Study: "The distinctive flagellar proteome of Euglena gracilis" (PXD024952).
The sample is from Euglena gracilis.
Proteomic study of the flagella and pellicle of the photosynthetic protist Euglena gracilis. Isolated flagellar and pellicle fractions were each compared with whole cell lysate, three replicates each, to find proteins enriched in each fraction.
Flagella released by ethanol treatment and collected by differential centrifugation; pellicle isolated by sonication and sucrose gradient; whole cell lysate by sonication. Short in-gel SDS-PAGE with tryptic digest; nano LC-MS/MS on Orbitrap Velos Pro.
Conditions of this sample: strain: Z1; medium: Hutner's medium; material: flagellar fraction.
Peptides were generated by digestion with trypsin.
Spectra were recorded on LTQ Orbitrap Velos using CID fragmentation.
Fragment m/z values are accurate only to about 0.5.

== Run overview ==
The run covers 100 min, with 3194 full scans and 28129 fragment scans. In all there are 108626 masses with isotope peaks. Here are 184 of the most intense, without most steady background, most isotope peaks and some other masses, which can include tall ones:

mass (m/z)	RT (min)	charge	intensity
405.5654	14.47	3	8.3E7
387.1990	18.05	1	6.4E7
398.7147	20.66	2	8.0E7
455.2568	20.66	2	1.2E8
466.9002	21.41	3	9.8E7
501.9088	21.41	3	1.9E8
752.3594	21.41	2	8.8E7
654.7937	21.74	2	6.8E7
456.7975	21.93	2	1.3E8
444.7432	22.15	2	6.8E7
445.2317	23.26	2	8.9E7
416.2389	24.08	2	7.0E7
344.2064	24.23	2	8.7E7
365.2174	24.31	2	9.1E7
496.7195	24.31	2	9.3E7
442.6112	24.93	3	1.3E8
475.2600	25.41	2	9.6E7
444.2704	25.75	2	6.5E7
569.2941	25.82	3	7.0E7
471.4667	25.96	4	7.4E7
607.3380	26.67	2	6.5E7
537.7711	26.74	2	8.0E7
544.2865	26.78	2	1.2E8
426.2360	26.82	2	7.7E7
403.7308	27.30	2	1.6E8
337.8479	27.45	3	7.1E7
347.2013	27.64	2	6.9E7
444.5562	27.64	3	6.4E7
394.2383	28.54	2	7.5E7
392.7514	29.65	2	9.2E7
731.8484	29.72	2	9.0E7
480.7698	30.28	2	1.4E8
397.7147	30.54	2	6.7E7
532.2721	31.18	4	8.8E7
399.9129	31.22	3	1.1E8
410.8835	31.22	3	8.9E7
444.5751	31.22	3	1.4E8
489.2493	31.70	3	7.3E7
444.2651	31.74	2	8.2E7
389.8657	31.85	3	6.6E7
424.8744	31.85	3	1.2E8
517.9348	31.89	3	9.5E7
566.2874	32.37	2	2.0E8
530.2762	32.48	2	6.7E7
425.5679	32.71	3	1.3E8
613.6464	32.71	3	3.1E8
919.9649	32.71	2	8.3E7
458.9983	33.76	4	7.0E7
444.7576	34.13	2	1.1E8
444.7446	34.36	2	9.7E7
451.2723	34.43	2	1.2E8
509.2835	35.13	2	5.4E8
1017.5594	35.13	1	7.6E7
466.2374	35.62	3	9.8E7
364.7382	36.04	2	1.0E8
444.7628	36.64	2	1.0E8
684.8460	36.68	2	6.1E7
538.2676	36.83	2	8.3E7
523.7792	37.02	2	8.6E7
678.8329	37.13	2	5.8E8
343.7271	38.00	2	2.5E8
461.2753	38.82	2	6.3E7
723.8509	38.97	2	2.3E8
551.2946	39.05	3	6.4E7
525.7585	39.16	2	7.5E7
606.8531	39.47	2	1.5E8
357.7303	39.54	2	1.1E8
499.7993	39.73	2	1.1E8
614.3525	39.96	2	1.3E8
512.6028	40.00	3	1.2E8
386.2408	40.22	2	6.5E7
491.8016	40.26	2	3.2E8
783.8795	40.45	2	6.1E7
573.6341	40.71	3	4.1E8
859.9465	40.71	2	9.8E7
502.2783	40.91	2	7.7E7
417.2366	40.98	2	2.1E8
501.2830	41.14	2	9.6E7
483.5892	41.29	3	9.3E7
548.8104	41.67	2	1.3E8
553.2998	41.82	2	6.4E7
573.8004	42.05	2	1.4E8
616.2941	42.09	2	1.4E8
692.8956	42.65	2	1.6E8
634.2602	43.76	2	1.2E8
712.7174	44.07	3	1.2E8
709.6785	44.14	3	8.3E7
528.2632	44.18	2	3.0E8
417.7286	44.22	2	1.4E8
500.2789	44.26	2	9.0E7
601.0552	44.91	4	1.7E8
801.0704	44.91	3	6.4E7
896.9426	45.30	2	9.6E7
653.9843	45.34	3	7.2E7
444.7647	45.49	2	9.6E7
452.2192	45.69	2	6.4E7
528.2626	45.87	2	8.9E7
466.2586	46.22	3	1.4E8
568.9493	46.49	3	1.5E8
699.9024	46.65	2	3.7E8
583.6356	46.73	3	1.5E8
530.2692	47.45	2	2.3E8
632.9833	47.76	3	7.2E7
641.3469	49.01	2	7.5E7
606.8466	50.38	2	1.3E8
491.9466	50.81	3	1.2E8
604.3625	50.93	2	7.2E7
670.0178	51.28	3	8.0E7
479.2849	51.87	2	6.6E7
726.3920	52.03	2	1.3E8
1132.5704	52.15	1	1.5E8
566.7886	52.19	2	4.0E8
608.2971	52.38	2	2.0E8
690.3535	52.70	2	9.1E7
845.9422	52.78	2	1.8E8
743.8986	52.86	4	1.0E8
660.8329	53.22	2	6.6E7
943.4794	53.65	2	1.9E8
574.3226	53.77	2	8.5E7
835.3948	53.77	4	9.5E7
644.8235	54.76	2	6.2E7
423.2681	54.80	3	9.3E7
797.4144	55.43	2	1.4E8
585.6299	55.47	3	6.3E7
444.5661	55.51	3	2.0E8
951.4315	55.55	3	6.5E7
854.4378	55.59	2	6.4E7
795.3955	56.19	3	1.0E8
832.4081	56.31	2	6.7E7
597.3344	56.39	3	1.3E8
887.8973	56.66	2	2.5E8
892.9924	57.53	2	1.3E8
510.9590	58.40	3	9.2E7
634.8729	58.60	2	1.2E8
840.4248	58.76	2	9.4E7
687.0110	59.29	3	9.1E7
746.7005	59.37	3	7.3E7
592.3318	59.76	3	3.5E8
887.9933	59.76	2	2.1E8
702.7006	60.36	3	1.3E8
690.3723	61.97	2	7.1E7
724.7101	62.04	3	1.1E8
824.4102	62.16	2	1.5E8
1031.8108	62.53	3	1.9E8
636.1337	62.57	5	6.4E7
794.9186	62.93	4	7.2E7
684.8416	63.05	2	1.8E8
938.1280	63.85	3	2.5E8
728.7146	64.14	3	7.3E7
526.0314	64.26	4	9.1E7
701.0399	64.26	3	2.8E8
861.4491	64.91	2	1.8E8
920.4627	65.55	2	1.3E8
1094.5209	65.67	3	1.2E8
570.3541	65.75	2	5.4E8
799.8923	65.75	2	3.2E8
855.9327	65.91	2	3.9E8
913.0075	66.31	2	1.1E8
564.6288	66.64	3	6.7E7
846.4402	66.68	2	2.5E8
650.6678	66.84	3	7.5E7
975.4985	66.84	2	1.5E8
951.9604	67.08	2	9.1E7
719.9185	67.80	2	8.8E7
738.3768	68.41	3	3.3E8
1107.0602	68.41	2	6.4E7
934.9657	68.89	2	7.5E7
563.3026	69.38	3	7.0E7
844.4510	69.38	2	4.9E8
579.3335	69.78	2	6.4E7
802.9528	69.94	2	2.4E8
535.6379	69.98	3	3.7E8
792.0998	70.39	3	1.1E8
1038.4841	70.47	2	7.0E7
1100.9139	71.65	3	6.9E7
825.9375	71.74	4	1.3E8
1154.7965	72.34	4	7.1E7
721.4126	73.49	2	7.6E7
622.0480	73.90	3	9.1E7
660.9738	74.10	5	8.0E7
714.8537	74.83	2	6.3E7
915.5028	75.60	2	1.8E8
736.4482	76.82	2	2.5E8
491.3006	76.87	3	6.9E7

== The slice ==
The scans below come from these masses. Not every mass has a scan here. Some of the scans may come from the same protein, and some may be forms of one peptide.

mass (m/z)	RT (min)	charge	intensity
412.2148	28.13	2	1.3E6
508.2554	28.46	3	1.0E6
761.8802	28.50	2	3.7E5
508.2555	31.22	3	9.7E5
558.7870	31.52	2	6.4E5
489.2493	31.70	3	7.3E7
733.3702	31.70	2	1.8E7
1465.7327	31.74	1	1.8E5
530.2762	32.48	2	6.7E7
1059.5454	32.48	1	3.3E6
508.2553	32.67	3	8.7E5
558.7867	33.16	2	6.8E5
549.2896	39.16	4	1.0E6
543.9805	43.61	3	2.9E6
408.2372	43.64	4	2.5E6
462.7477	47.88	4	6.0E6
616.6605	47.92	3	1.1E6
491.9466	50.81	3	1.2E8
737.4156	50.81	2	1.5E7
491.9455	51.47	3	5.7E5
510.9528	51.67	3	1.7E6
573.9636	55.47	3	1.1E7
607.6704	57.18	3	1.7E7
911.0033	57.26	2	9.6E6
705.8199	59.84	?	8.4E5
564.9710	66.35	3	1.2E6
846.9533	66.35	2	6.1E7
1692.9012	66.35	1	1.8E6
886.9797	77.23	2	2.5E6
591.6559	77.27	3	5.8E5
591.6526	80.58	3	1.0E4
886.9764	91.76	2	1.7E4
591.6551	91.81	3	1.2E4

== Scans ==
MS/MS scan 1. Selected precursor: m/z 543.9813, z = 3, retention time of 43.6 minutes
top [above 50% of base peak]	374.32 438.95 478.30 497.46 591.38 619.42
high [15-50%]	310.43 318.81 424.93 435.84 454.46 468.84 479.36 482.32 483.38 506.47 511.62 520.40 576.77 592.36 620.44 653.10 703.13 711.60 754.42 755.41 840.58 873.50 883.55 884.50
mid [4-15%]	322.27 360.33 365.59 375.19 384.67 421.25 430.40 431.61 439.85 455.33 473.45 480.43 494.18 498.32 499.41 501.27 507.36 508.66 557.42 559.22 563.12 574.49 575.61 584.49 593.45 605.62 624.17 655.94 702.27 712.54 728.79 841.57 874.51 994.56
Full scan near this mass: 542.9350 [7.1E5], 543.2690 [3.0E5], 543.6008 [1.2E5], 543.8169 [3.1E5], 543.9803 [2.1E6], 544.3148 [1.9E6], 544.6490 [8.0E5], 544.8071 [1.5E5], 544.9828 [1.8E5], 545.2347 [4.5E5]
Peptide call: LLVHQEYLGVFRR - secure
Marked peaks: y6++ (374.32) | y10+++ (435.84) | y11+++ (468.84) | y3+ (478.30) | y3+ M+1 (479.36) | y12+++ (506.47) | y8++ (520.40) | b5-NH3+ (574.49) | b10++ (576.77) | y9++ (584.49) | b5+ (591.38) | b5+ M+1 (592.36) | y10++ (653.10) | y11++ or b6-H2O+ (702.27) | b12++ (728.79) | b7+ (883.55) | b7+ M+1 (884.50)

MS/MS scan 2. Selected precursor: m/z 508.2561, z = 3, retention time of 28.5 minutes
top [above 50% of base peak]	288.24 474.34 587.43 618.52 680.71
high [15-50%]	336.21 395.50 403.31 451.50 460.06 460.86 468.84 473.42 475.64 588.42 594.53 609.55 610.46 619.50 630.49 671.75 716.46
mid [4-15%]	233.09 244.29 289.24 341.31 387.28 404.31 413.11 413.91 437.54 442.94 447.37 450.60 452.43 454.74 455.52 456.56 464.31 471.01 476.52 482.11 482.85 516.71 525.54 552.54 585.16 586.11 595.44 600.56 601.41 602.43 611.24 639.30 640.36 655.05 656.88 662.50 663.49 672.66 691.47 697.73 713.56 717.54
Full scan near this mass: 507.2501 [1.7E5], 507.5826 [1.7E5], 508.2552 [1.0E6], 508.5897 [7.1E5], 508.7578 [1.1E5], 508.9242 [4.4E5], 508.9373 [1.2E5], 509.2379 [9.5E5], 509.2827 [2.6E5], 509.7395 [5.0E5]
Peptide call: YD(cam)KTNQELADLR - probable
Marked peaks: y2+ (288.24) | b2+ (336.21) | y3+ (403.31) | b3+ (464.31) | b7++ (468.84) | y4+ (474.34) | b8++ (525.54) | y5+ (587.43) | y5+ M+1 (588.42) | y10++ (594.53) | b10++ (618.52) | y11++ (680.71) | y6+ (716.46) | y6+ M+1 (717.54)

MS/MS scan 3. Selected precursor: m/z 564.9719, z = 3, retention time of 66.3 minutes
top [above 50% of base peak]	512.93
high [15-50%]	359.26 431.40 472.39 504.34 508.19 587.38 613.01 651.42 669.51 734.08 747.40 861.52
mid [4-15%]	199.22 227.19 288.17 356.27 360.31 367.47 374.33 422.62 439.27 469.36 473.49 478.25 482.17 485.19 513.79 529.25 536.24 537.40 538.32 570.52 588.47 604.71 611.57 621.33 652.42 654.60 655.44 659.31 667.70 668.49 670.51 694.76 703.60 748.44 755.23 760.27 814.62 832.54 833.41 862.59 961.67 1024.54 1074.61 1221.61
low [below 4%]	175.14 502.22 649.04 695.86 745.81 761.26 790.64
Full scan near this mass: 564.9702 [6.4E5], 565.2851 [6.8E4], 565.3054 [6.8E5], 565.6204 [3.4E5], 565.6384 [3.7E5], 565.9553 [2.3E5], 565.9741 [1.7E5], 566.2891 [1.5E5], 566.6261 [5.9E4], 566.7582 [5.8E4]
Peptide call: LLELTVYNC(cam)DLAIR - secure
Marked peaks: y1+ (175.14) | a2+ (199.22) | b2+ (227.19) | y2+ (288.17) | b3+ (356.27) | y3+ (359.26) | y3+ M+1 (360.31) | y6++ (374.33) | y7++ (431.40) | b4+ (469.36) | y4+ (472.39) | y8++ (512.93) | y5+ (587.38) | y5+ M+1 (588.47) | b10++ (611.57) | y10++ (613.01) | b6-H2O+ (651.42) | b6-H2O+ M+1 (652.42) | b6+ or y11++ (669.51) | b12++ (703.60) | y12++ (734.08) | y6+ (747.40) | y6+ M+1 (748.44) | y13++ (790.64) | b7-H2O+ (814.62) | b7+ (832.54) | b7+ M+1 (833.41) | y7+ (861.52) | y7+ M+1 (862.59) | y8+ (1024.54) | b10+ (1221.61)

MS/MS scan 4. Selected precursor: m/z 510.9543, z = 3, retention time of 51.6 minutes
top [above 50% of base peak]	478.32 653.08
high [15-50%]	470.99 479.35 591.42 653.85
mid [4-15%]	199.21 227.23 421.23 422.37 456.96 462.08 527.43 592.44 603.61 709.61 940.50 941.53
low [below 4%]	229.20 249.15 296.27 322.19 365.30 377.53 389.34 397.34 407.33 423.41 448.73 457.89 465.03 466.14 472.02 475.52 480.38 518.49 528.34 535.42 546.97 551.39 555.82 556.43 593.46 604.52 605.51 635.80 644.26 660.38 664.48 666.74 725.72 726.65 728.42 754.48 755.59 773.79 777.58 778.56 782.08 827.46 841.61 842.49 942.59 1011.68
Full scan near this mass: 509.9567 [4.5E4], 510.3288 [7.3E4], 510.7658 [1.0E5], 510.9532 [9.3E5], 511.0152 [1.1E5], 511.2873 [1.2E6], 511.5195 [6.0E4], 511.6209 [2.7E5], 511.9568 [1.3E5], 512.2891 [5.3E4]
Peptide call: LLVH(cam)QEYLGVFR - favoured
Marked peaks: a2+ (199.21) | b2+ (227.23) | y5++ (296.27) | y2+ (322.19) | b6++ (389.34) | y3+ (421.23) | b7++ (470.99) | y4+ (478.32) | y4+ M+1 (479.35) | b8++ (527.43) | b9++ (555.82) | y5+ (591.42) | y5+ M+1 (592.44) | y9++ (603.61) | b10++ (605.51) | y10++ (653.08) | y11++ (709.61) | y6+ (754.48) | y6+ M+1 (755.59) | b6+ (777.58) | b6+ M+1 (778.56) | b7+ (940.50) | b7+ M+1 (941.53)

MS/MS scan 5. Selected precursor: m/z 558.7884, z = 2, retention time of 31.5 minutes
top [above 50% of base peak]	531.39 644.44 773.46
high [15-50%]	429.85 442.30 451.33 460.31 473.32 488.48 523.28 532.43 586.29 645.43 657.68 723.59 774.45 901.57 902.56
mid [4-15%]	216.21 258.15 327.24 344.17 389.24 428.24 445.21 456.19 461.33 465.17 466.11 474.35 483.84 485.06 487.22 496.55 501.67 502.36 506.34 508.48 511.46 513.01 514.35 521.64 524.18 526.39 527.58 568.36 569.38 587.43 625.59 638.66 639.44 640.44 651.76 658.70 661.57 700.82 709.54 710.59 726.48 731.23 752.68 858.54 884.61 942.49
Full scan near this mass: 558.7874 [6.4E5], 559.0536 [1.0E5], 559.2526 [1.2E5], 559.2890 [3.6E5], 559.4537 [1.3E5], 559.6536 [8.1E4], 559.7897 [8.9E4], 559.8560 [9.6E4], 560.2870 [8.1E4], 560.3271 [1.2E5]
Peptide call: TNQELAD(cam)LR - favoured
Marked peaks: b2+ (216.21) | b3-NH3+ (327.24) | b3+ (344.17) | y3-H2O+ or y7-H2O++ (442.30) | a4+ (445.21) | y7++ (451.33) | b4-NH3+ (456.19) | y3+ (460.31) | y3+ M+1 (461.33) | b4+ (473.32) | b4+ M+1 (474.35) | y8++ (508.48) | y4-NH3+ (514.35) | y4+ (531.39) | y4+ M+1 (532.43) | b5-H2O+ (568.36) | b5+ (586.29) | b5+ M+1 (587.43) | b6-NH3+ (640.44) | y5+ (644.44) | y5+ M+1 (645.43) | y6+ (773.46) | y6+ M+1 (774.45) | y7+ (901.57) | y7+ M+1 (902.56) | b8+ (942.49)

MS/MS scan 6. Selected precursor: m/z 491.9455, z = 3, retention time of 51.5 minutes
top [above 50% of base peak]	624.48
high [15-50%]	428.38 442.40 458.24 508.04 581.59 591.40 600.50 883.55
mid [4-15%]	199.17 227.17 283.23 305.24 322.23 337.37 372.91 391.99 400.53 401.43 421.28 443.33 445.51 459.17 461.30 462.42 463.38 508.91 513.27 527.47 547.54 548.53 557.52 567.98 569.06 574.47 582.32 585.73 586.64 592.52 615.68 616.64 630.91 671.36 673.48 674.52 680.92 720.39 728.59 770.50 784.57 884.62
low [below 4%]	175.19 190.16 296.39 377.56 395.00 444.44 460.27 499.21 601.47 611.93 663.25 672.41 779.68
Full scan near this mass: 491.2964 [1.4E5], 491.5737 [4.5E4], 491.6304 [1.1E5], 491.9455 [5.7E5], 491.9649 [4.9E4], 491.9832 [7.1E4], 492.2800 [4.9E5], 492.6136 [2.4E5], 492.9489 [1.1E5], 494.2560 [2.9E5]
Peptide call: LLVHQEYLGVFR - secure
Marked peaks: y1+ (175.19) | a2+ (199.17) | b2+ (227.17) | y2-NH3+ (305.24) | y2+ (322.23) | y3+ (421.28) | y7++ or b7++ (442.40) | y4-NH3+ (461.30) | b9++ (527.47) | y5+ or b5+ (591.40) | y10++ (624.48) | y11++ (680.92) | b6+ (720.39) | y7+ or b7+ (883.55)

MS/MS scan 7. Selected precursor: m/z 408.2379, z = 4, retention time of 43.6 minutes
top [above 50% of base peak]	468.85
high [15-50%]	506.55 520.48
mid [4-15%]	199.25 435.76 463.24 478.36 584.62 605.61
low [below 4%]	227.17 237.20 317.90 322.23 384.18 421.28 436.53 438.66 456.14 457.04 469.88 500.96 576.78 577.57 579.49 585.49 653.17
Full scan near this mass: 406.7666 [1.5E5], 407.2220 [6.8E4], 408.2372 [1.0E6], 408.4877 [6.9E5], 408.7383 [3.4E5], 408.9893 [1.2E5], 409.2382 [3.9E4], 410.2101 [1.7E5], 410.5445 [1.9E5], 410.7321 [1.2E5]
The same neutral mass as scan 1, at another charge and at about the same time. The peaks in common include that scan's b10++, y3+, y8++, y9++, y10+++, y11+++ and y12+++.
Peptide call: LLVHQEYLGVFRR - secure
Marked peaks: a2+ (199.25) | b2+ (227.17) | y10+++ (435.76) | b4+ (463.24) | y11+++ (468.85) | y3+ (478.36) | y12+++ (506.55) | y8++ (520.48) | b10++ (576.78) | y9++ (584.62)

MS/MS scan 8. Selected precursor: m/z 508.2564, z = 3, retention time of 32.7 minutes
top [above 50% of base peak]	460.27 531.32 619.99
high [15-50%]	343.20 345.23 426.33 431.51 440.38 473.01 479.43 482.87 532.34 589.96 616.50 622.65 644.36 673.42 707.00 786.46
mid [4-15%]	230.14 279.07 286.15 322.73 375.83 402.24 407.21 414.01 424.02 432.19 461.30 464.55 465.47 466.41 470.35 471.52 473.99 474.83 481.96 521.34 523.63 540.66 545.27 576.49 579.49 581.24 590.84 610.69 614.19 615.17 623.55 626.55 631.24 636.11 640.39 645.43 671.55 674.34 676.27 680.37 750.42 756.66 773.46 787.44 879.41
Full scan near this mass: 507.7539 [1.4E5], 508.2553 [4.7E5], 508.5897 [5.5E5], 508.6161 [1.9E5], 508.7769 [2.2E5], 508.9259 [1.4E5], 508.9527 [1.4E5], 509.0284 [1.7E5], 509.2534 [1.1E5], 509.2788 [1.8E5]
Peptide call: unassigned

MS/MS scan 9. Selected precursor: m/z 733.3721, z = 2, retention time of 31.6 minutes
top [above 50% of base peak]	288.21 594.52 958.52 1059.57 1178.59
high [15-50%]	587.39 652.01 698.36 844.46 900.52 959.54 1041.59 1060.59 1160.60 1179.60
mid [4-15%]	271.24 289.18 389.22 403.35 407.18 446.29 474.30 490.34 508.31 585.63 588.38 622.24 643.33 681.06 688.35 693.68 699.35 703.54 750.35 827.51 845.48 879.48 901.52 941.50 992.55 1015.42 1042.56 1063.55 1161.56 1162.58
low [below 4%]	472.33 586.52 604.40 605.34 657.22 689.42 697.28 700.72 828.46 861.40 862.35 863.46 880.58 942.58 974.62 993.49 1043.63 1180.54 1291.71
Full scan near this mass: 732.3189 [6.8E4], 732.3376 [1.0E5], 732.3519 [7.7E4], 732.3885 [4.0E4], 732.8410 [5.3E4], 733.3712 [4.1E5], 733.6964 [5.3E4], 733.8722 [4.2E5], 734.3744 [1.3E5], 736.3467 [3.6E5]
Against scan 2, the neutral mass is about 57.02 Da lighter. The peaks in common include that scan's y2+, y3+, y4+, y5+ and y10++. Shifted by that mass, divided by the ion's charge: scan 2's b3+ to 407.18, y11++ to 652.01.
Peptide call: YDKTNQELADLR - secure
Marked peaks: y2-NH3+ (271.24) | y2+ (288.21) | b3-H2O+ (389.22) | y3+ (403.35) | b3+ (407.18) | y4+ (474.30) | b4-H2O+ (490.34) | b4+ (508.31) | y5+ (587.39) | y5+ M+1 (588.38) | y10++ (594.52) | b5-H2O+ (604.40) | b5+ (622.24) | y11++ (652.01) | y6-H2O+ (698.36) | b6+ (750.35) | y7-NH3+ (827.51) | y7-NH3+ M+1 (828.46) | y7+ (844.46) | y7+ M+1 (845.48) | b7-H2O+ (861.40) | b7-NH3+ (862.35) | b7+ (879.48) | b7+ M+1 (880.58) | y8-NH3+ (941.50) | y8-NH3+ M+1 (942.58) | y8+ (958.52) | y8+ M+1 (959.54) | b8-H2O+ (974.62) | b8+ (992.55) | b8+ M+1 (993.49) | y9-H2O+ (1041.59) | y9+ (1059.57) | y9+ M+1 (1060.59) | b9+ (1063.55) | b10-H2O+ (1160.60) | b10+ (1178.59) | b10+ M+1 (1179.60) | b11+ (1291.71)

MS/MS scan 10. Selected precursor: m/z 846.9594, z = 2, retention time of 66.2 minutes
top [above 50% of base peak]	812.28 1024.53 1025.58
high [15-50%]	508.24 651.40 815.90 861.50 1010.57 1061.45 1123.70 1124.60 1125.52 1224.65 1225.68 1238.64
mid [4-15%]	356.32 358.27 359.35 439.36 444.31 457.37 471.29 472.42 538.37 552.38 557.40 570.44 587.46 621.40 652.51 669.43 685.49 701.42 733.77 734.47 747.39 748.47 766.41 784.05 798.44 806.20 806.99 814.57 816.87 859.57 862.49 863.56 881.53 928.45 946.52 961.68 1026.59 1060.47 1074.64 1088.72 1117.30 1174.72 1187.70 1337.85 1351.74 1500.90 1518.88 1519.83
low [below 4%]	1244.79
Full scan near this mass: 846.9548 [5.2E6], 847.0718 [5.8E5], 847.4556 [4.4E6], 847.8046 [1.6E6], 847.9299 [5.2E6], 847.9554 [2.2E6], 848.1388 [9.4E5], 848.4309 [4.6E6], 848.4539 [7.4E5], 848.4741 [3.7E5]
The same neutral mass as scan 3, at another charge and at about the same time. Shared peaks include scan 3's b3+, y3+, y4+, y5+, y6+, y7+ and y8+.
Peptide call: LLELTVYNC(cam)DLAIR - secure
Marked peaks: b3+ (356.32) | y3+ (359.35) | y4+ (472.42) | b5-H2O+ (552.38) | b5+ (570.44) | y5+ (587.46) | b6-H2O+ (651.40) | b6-H2O+ M+1 (652.51) | b6+ (669.43) | y6+ (747.39) | y6+ M+1 (748.47) | b7-H2O+ (814.57) | y7+ (861.50) | y7+ M+1 (862.49) | b8-H2O+ (928.45) | b8+ (946.52) | y8+ (1024.53) | y8+ M+1 (1025.58) | b9-H2O+ (1088.72) | y9+ (1123.70) | y9+ M+1 (1124.60) | y10+ (1224.65) | y10+ M+1 (1225.68) | y11+ (1337.85) | b13-H2O+ (1500.90) | b13+ (1518.88) | b13+ M+1 (1519.83)

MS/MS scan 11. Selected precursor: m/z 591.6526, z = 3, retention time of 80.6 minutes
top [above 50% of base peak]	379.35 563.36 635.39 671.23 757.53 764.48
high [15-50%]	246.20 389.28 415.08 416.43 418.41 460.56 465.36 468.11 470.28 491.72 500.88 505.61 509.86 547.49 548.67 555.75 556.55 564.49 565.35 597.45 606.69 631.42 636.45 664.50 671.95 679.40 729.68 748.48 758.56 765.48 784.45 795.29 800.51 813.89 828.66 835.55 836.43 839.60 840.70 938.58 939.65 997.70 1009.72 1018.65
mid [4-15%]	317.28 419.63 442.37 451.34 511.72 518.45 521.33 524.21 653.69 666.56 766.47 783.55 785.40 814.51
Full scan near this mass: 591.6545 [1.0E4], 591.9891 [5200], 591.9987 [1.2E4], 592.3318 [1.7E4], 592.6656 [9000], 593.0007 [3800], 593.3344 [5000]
Peptide call: AIGIIEELVAEGC(cam)SAIK - secure
Marked peaks: y4+ (418.41) | y9++ (468.11) | b10++ (505.61) | b6+ (597.45) | y6+ (635.39) | y6+ M+1 (636.45) | y12++ (653.69) | b15-H2O++ (748.48) | b15++ (757.53) | y7+ (764.48) | y7+ M+1 (765.48) | y15++ (795.29) | y8+ (835.55) | b8+ (839.60) | b9+ (938.58) | b10+ (1009.72)

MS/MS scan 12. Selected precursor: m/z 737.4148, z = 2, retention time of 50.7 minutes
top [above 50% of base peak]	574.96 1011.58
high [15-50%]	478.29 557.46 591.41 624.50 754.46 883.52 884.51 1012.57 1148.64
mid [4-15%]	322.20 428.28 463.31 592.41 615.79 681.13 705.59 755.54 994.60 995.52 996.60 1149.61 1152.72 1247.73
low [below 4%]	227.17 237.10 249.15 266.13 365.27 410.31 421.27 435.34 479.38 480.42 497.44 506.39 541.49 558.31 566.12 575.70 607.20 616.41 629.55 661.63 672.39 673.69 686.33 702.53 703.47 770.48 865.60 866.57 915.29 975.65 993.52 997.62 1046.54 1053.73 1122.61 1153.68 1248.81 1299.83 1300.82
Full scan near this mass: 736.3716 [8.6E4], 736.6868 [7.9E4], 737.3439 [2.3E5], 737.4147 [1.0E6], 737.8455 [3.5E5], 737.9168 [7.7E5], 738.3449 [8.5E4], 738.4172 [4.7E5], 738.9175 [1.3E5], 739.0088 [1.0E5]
Same neutral mass as scan 6, in a different charge state. Shared peaks include scan 6's y2+, y3+, y10++ and y11++.
Peptide call: LLVHQEYLGVFR - secure
Marked peaks: y2+ (322.20) | y3+ (421.27) | a4+ (435.34) | b4+ (463.31) | y4+ (478.29) | y4+ M+1 (479.38) | y9++ (574.96) | y5+ or b5+ (591.41) | y10++ (624.50) | y11++ (681.13) | b6-H2O+ (702.53) | b6-NH3+ (703.47) | y6+ (754.46) | y6+ M+1 (755.54) | y7+ (883.52) | y7+ M+1 (884.51) | y8-H2O+ (993.52) | y8-NH3+ (994.60) | y8-NH3+ M+1 (995.52) | b8+ (996.60) | b8+ M+1 (997.62) | y8+ (1011.58) | y8+ M+1 (1012.57) | b9+ (1053.73) | y9+ (1148.64) | y9+ M+1 (1149.61) | b10+ (1152.72) | b10+ M+1 (1153.68) | y10+ (1247.73) | y10+ M+1 (1248.81) | b11+ (1299.83) | b11+ M+1 (1300.82)

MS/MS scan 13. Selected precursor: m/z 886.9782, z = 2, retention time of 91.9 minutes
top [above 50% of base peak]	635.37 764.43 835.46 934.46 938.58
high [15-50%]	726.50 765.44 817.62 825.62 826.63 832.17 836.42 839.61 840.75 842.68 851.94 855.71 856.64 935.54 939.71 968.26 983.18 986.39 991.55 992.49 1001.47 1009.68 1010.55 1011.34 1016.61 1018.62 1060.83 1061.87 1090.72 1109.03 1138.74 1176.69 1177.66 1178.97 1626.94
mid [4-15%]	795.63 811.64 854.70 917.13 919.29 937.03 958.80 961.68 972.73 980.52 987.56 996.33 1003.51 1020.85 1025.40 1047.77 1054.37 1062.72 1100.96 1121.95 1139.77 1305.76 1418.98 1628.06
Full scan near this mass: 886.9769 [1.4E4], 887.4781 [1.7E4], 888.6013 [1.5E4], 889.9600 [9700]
The same neutral mass as scan 11, at another charge, but 11 min later. The peaks in common include that scan's b8+, b9+, b10+, y6+, y7+ and y8+.
Peptide call: AIGIIEELVAEGC(cam)SAIK - secure
Marked peaks: y6+ (635.37) | b7+ (726.50) | y7+ (764.43) | y7+ M+1 (765.44) | y8+ (835.46) | y8+ M+1 (836.42) | b8+ (839.61) | b8+ M+1 (840.75) | y16++ (851.94) | y9+ (934.46) | y9+ M+1 (935.54) | b9+ (938.58) | b9+ M+1 (939.71) | b10-H2O+ (991.55) | b10-H2O+ M+1 (992.49) | b10+ (1009.68) | b10+ M+1 (1010.55) | b11+ (1138.74) | b11+ M+1 (1139.77) | y11+ (1176.69) | b12-H2O+ (1177.66) | y12+ (1305.76) | b16+ (1626.94) | b16+ M+1 (1628.06)

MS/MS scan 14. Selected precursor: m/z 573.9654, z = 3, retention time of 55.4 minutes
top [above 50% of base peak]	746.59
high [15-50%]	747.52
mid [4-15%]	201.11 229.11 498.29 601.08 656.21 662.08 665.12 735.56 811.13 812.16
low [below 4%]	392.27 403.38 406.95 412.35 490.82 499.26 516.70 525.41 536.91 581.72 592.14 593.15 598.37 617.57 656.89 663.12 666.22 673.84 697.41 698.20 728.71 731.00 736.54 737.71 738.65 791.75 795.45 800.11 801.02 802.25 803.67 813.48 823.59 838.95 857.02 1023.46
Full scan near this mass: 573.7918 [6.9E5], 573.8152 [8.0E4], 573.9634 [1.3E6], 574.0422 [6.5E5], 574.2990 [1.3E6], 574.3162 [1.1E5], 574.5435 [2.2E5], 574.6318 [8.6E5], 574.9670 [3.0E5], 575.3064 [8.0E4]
Peptide call: VEYQQFLDVVSQHK - secure
Marked peaks: a2+ (201.11) | b2+ (229.11) | y9++ (536.91) | y5+ (598.37) | y10++ (601.08) | y11++ (665.12) | y12++ (746.59) | b6+ (795.45) | y13++ (811.13) | b8+ (1023.46)

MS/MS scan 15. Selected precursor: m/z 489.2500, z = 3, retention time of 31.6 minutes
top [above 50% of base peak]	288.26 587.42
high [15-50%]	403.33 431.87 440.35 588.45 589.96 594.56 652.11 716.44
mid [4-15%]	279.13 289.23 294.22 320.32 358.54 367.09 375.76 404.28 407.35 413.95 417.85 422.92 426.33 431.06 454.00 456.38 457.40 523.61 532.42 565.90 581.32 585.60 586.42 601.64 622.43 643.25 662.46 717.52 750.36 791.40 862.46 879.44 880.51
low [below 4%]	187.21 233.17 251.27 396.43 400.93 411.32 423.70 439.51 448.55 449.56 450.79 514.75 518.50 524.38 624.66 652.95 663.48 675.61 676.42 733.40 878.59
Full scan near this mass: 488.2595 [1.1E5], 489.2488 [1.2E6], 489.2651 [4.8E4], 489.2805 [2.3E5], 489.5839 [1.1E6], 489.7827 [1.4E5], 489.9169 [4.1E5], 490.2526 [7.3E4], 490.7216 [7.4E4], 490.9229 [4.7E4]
The same neutral mass as scan 9, at another charge and at about the same time. Recurring here: that scan's b5+, b6+, b7+, y2+, y3+, y5+, y10++ and y11++.
Peptide call: YDKTNQELADLR - secure
Marked peaks: b2+ (279.13) | y2+ (288.26) | y5++ (294.22) | b6++ (375.76) | y3+ (403.33) | y3+ M+1 (404.28) | b3+ (407.35) | y7-H2O++ (413.95) | y7++ (422.92) | b7++ (440.35) | b9++ (532.42) | y10-H2O++ (585.60) | y5+ (587.42) | y5+ M+1 (588.45) | b10++ (589.96) | y10++ (594.56) | b5+ (622.43) | y11++ (652.11) | y6+ (716.44) | y6+ M+1 (717.52) | b6-NH3+ (733.40) | b6+ (750.36) | b7+ (879.44) | b7+ M+1 (880.51)

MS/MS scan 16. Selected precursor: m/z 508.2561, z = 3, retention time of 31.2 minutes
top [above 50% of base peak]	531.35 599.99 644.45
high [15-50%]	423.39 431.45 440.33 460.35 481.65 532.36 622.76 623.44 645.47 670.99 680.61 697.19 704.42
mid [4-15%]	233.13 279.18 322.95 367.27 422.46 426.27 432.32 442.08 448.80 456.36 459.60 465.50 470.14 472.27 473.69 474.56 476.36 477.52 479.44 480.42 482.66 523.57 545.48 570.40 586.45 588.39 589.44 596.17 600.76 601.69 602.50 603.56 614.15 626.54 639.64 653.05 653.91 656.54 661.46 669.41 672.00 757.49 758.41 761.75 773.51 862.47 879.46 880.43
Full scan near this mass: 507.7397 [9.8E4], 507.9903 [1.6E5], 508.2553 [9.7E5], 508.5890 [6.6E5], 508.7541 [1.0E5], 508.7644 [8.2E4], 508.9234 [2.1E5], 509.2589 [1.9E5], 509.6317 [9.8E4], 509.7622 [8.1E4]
Against scan 9, this peptide measures about 57.02 Da heavier. Recurring here: scan 9's b7+. Moved by the same mass, divided by the ion's charge: that scan's y3+ to 460.35, y4+ to 531.35, y5+ to 644.45, y11++ to 680.61.
Peptide call: YDKTNQELAD(cam)LR - favoured
Marked peaks: b2+ (279.18) | y5++ (322.95) | b7++ (440.33) | y3+ (460.35) | y4+ (531.35) | y5-H2O+ (626.54) | y5+ (644.45) | y5+ M+1 (645.47) | y11++ (680.61) | y6+ (773.51) | b7-NH3+ (862.47) | b7+ (879.46) | b7+ M+1 (880.43)

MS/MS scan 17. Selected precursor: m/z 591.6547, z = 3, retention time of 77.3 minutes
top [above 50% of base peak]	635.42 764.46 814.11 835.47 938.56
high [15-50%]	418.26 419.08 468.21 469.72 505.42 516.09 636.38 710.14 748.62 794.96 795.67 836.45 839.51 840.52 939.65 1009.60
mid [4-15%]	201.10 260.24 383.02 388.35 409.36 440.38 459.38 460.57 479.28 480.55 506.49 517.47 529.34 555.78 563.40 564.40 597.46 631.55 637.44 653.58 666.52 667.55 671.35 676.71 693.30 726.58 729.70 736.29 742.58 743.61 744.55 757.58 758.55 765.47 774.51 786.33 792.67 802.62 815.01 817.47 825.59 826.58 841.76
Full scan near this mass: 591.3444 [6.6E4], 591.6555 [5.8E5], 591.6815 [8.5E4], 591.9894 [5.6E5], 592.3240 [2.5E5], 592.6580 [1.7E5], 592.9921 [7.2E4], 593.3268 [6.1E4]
The same neutral mass as scan 13, in a different charge state, but 15 min earlier. Recurring here: scan 13's b8+, b9+, b10+, y6+, y7+ and y8+.
Peptide call: AIGIIEELVAEGC(cam)SAIK - secure
Marked peaks: y2+ (260.24) | y8-H2O++ (409.36) | y4+ (418.26) | y4+ M+1 (419.08) | a5+ (440.38) | y9++ or b5+ (468.21) | b9++ (469.72) | b10++ (505.42) | b6+ (597.46) | y6+ (635.42) | y6+ M+1 (636.38) | y12++ (653.58) | y13++ (710.14) | b15-H2O++ (748.62) | b15++ or y14-H2O++ (757.58) | y7+ (764.46) | y7+ M+1 (765.47) | y15++ (794.96) | b16++ (814.11) | y8-H2O+ (817.47) | y8+ (835.47) | y8+ M+1 (836.45) | b8+ (839.51) | b8+ M+1 (840.52) | b9+ (938.56) | b9+ M+1 (939.65) | b10+ (1009.60)

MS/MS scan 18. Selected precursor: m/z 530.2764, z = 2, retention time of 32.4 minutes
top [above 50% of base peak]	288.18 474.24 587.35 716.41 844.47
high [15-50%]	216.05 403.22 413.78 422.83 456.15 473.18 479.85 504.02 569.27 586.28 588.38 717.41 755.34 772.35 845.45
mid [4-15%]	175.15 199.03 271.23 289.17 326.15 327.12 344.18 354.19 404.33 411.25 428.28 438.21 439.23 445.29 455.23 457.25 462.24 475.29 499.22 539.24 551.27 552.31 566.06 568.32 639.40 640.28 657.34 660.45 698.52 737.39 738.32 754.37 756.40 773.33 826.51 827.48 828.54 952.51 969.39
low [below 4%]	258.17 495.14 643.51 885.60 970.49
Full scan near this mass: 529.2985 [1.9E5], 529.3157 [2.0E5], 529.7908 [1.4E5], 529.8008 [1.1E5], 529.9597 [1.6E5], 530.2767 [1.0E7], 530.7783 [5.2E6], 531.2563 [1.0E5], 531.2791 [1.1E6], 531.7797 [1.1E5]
Against scan 15, the neutral mass is about 406.19 Da lighter. Recurring here: scan 15's y2+, y3+, y5+, y6+ and y7++. Shifted by that mass: that scan's b5+ to 216.05 (b2+ here), b6+ to 344.18 (b3+ here), b7+ to 473.18 (b4+ here).
Peptide call: TNQELADLR - secure
Marked peaks: y1+ (175.15) | b2-NH3+ (199.03) | b2+ (216.05) | y2-NH3+ (271.23) | y2+ (288.18) | b3-H2O+ (326.15) | b3-NH3+ (327.12) | b3+ (344.18) | y3+ (403.22) | y3+ M+1 (404.33) | y7-H2O++ (413.78) | y7++ (422.83) | a4+ (445.29) | b4-H2O+ (455.23) | b4-NH3+ (456.15) | b4+ (473.18) | y4+ (474.24) | y4+ M+1 (475.29) | y8++ (479.85) | b5-H2O+ (568.32) | b5-NH3+ (569.27) | b5+ (586.28) | y5+ (587.35) | y5+ M+1 (588.38) | b6-H2O+ (639.40) | b6-NH3+ (640.28) | b6+ (657.34) | y6+ (716.41) | y6+ M+1 (717.41) | b7-H2O+ (754.37) | b7-NH3+ (755.34) | b7-NH3+ M+1 (756.40) | b7+ (772.35) | b7+ M+1 (773.33) | y7-H2O+ (826.51) | y7-NH3+ (827.48) | y7-NH3+ M+1 (828.54) | y7+ (844.47) | y7+ M+1 (845.45)

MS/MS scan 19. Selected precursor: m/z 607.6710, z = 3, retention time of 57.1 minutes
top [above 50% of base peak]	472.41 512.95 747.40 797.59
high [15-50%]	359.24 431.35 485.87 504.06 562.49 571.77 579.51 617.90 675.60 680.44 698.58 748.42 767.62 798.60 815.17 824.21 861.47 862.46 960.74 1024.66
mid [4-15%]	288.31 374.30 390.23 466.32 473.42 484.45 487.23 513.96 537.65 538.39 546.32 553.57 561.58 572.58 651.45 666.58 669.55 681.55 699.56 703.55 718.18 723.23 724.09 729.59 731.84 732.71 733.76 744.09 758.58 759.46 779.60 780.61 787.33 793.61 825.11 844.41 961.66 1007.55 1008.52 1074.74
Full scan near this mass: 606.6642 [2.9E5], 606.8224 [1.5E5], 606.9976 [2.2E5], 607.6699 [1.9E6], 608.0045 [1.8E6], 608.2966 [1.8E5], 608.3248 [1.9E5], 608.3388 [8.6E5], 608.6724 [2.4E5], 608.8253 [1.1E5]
Relative to scan 10, this peptide measures about 128.09 Da heavier. Recurring here: that scan's y3+, y4+, y6+, y7+ and y8+. Shifted by that mass: that scan's b3+ to 484.45 (b4+ here), b5+ to 698.58 (b6+ here), b6+ to 797.59 (b7+ here), b8+ to 1074.74 (b9+ here).
Peptide call: KLLELTVYNC(cam)DLAIR - secure
Marked peaks: y2+ (288.31) | y3+ (359.24) | y6++ (374.30) | y7++ (431.35) | b4-H2O+ (466.32) | y4+ (472.41) | y4+ M+1 (473.42) | b4+ (484.45) | y8++ (512.95) | y9-H2O++ (553.57) | y9++ (562.49) | b5-H2O+ (579.51) | b10++ (617.90) | b11-H2O++ (666.58) | y11++ (669.55) | b11++ (675.60) | b6-H2O+ (680.44) | b6+ (698.58) | b12++ (731.84) | y6+ (747.40) | y6+ M+1 (748.42) | b13-H2O++ (758.58) | b13++ (767.62) | b7-H2O+ (779.60) | b7+ (797.59) | b7+ M+1 (798.60) | b14-H2O++ (815.17) | b14++ (824.21) | y7+ (861.47) | y7+ M+1 (862.46) | b8+ (960.74) | b8+ M+1 (961.66) | y8+ (1024.66) | b9+ (1074.74)

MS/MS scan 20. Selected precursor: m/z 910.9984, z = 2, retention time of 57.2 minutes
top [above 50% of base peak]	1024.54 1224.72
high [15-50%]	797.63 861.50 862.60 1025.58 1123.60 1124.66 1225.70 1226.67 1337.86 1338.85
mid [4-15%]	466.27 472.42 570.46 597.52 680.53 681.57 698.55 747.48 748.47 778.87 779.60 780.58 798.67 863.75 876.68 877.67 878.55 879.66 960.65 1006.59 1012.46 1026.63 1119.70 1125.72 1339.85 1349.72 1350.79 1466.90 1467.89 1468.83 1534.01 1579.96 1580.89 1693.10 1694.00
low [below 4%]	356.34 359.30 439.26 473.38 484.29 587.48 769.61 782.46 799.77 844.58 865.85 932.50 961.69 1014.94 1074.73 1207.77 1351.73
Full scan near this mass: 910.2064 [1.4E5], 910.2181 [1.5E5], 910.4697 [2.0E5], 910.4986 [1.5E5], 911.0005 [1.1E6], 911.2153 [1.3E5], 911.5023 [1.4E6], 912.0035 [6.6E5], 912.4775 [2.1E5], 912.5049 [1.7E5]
Same neutral mass as scan 19, in a different charge state and at about the same time. The peaks in common include that scan's b7+, b8+, b9+, y3+, y4+, y6+, y7+ and y8+.
Peptide call: KLLELTVYNC(cam)DLAIR - secure
Marked peaks: y3+ (359.30) | b4-H2O+ (466.27) | y4+ (472.42) | y4+ M+1 (473.38) | b4+ (484.29) | y5-NH3+ (570.46) | y5+ (587.48) | b5+ (597.52) | b6-H2O+ (680.53) | b6+ (698.55) | y6+ (747.48) | y6+ M+1 (748.47) | a7+ (769.61) | b7-H2O+ (779.60) | b7+ (797.63) | b7+ M+1 (798.67) | y7-NH3+ (844.58) | y7+ (861.50) | y7+ M+1 (862.60) | b8+ (960.65) | b8+ M+1 (961.69) | y8-H2O+ (1006.59) | y8+ (1024.54) | y8+ M+1 (1025.58) | b9+ (1074.73) | y9+ (1123.60) | y9+ M+1 (1124.66) | y10-NH3+ (1207.77) | y10+ (1224.72) | y10+ M+1 (1225.70) | y11+ (1337.86) | y11+ M+1 (1338.85) | b11+ (1349.72) | b11+ M+1 (1350.79) | y12+ (1466.90) | b13+ (1534.01) | y13+ (1579.96) | y13+ M+1 (1580.89) | y14+ (1693.10) | y14+ M+1 (1694.00)

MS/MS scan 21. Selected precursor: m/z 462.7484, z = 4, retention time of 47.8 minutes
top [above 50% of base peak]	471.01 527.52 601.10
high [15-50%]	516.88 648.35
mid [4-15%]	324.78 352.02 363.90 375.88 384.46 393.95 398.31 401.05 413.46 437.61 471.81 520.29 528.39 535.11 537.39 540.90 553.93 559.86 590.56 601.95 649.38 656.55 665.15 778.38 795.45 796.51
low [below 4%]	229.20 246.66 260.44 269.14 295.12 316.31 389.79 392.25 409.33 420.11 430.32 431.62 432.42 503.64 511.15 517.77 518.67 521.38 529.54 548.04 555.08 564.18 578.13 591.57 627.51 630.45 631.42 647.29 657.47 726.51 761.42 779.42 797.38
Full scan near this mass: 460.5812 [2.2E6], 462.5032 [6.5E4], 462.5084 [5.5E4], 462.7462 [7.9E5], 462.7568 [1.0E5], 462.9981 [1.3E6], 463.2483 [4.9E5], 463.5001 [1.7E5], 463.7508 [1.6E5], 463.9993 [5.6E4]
Relative to scan 14, the neutral mass is about 128.09 Da heavier. Recurring here: scan 14's b2+ and b6+. Shifted by that mass, divided by the ion's charge: scan 14's y9++ to 601.10 (y10++ here).
Peptide call: VEYQQFLDVVSQHKK - secure
Marked peaks: b2+ (229.20) | b5++ (324.78) | b3+ (392.25) | b6++ (398.31) | y7++ (413.46) | y8++ (471.01) | b4+ (520.29) | y9++ (527.52) | y13+++ (540.90) | y10++ (601.10) | b5+ (648.35) | b5+ M+1 (649.38) | b6+ (795.45) | b6+ M+1 (796.51)

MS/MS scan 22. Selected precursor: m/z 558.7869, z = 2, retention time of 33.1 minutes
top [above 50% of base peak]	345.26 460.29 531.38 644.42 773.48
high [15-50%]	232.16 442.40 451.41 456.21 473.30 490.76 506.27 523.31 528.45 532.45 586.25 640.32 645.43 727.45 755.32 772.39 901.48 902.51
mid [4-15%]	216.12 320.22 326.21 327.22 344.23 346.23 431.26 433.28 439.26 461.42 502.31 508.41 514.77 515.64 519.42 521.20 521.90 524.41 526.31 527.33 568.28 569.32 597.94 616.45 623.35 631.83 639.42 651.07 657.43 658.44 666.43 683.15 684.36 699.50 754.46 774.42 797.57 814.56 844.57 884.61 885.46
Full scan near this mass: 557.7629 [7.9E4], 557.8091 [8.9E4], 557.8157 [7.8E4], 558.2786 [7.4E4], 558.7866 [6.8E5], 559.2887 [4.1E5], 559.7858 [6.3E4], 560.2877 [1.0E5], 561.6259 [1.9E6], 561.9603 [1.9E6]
Peptide call: unidentified

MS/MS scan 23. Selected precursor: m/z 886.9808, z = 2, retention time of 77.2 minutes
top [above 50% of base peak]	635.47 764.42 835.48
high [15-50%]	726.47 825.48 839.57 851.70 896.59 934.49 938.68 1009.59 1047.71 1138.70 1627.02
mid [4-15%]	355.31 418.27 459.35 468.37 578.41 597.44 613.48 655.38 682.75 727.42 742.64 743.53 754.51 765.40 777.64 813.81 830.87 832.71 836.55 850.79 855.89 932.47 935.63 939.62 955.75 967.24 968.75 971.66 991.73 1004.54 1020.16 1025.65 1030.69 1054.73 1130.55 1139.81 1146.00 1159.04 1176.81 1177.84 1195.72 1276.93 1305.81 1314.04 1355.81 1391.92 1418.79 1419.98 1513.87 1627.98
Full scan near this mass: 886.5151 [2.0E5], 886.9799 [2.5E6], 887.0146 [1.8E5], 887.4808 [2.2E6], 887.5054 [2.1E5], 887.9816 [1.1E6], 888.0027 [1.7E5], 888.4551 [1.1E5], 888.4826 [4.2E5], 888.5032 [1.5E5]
Same neutral mass as scan 17, at another charge and at about the same time. Recurring here: scan 17's b6+, b8+, b9+, b10+, y6+, y7+ and y8+.
Peptide call: AIGIIEELVAEGC(cam)SAIK - secure
Marked peaks: b4+ (355.31) | y4+ or y8++ (418.27) | b5+ (468.37) | y5+ (578.41) | b6+ (597.44) | y6+ (635.47) | b7+ (726.47) | b7+ M+1 (727.42) | y7+ (764.42) | y7+ M+1 (765.40) | y8+ (835.48) | y8+ M+1 (836.55) | b8+ (839.57) | y16++ (851.70) | y9+ (934.49) | y9+ M+1 (935.63) | b9+ (938.68) | b9+ M+1 (939.62) | b10-H2O+ (991.73) | b10+ (1009.59) | y10-NH3+ (1030.69) | y10+ (1047.71) | b11+ (1138.70) | b11+ M+1 (1139.81) | y11+ (1176.81) | b12-H2O+ (1177.84) | b12+ (1195.72) | y12+ (1305.81) | b13+ (1355.81) | y13+ (1418.79) | y13+ M+1 (1419.98) | b16+ (1627.02) | b16+ M+1 (1627.98)

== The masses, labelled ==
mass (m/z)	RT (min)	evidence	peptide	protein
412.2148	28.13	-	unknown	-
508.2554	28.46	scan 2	YD(cam)KTNQELADLR	Paraflagellar rod protein PR40 (O81156)
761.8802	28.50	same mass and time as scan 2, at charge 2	YD(cam)KTNQELADLR	Paraflagellar rod protein PR40 (O81156)
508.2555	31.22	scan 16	YDKTNQELAD(cam)LR (uncertain)	Paraflagellar rod protein PR40 (O81156), if the peptide is right
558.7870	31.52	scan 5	TNQELAD(cam)LR (uncertain)	Paraflagellar rod protein PR40 (O81156), if the peptide is right
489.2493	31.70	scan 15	YDKTNQELADLR	Paraflagellar rod protein PR40 (O81156)
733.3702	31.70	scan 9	YDKTNQELADLR	Paraflagellar rod protein PR40 (O81156)
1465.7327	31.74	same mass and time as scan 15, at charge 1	YDKTNQELADLR	Paraflagellar rod protein PR40 (O81156)
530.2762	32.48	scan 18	TNQELADLR	Paraflagellar rod protein PR40 (O81156)
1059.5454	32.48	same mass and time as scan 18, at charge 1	TNQELADLR	Paraflagellar rod protein PR40 (O81156)
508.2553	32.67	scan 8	unknown	-
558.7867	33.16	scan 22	unknown	-
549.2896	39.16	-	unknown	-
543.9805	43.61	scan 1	LLVHQEYLGVFRR	Paraflagellar rod protein PR40 (O81156)
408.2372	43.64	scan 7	LLVHQEYLGVFRR	Paraflagellar rod protein PR40 (O81156)
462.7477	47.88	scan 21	VEYQQFLDVVSQHKK	Paraflagellar rod protein PR40 (O81156)
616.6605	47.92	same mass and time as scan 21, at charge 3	VEYQQFLDVVSQHKK	Paraflagellar rod protein PR40 (O81156)
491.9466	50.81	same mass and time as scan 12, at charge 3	LLVHQEYLGVFR	Paraflagellar rod protein PR40 (O81156)
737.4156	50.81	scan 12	LLVHQEYLGVFR	Paraflagellar rod protein PR40 (O81156)
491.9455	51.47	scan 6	LLVHQEYLGVFR	Paraflagellar rod protein PR40 (O81156)
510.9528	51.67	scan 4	LLVH(cam)QEYLGVFR (uncertain)	Paraflagellar rod protein PR40 (O81156), if the peptide is right
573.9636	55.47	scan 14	VEYQQFLDVVSQHK	Paraflagellar rod protein PR40 (O81156)
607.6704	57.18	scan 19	KLLELTVYNC(cam)DLAIR	Paraflagellar rod protein PR40 (O81156)
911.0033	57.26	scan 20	KLLELTVYNC(cam)DLAIR	Paraflagellar rod protein PR40 (O81156)
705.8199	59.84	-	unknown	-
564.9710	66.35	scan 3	LLELTVYNC(cam)DLAIR	Paraflagellar rod protein PR40 (O81156)
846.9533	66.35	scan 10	LLELTVYNC(cam)DLAIR	Paraflagellar rod protein PR40 (O81156)
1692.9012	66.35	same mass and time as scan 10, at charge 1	LLELTVYNC(cam)DLAIR	Paraflagellar rod protein PR40 (O81156)
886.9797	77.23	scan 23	AIGIIEELVAEGC(cam)SAIK	Paraflagellar rod protein PR40 (O81156)
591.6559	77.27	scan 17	AIGIIEELVAEGC(cam)SAIK	Paraflagellar rod protein PR40 (O81156)
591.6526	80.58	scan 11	AIGIIEELVAEGC(cam)SAIK	Paraflagellar rod protein PR40 (O81156)
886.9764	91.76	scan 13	AIGIIEELVAEGC(cam)SAIK	Paraflagellar rod protein PR40 (O81156)
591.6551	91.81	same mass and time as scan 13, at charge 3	AIGIIEELVAEGC(cam)SAIK	Paraflagellar rod protein PR40 (O81156)

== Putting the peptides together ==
- Scans 1, 2, 3, 6, 7, 9, 10, 11, 12, 13, 14, 15, 17, 18, 19, 20, 21 and 23: 9 peptides of Paraflagellar rod protein PR40 (O81156, Euglena gracilis). These scans cover residues 105-150 and 153-177 of its 330 residues. Scans 4, 5 and 16 may belong here too.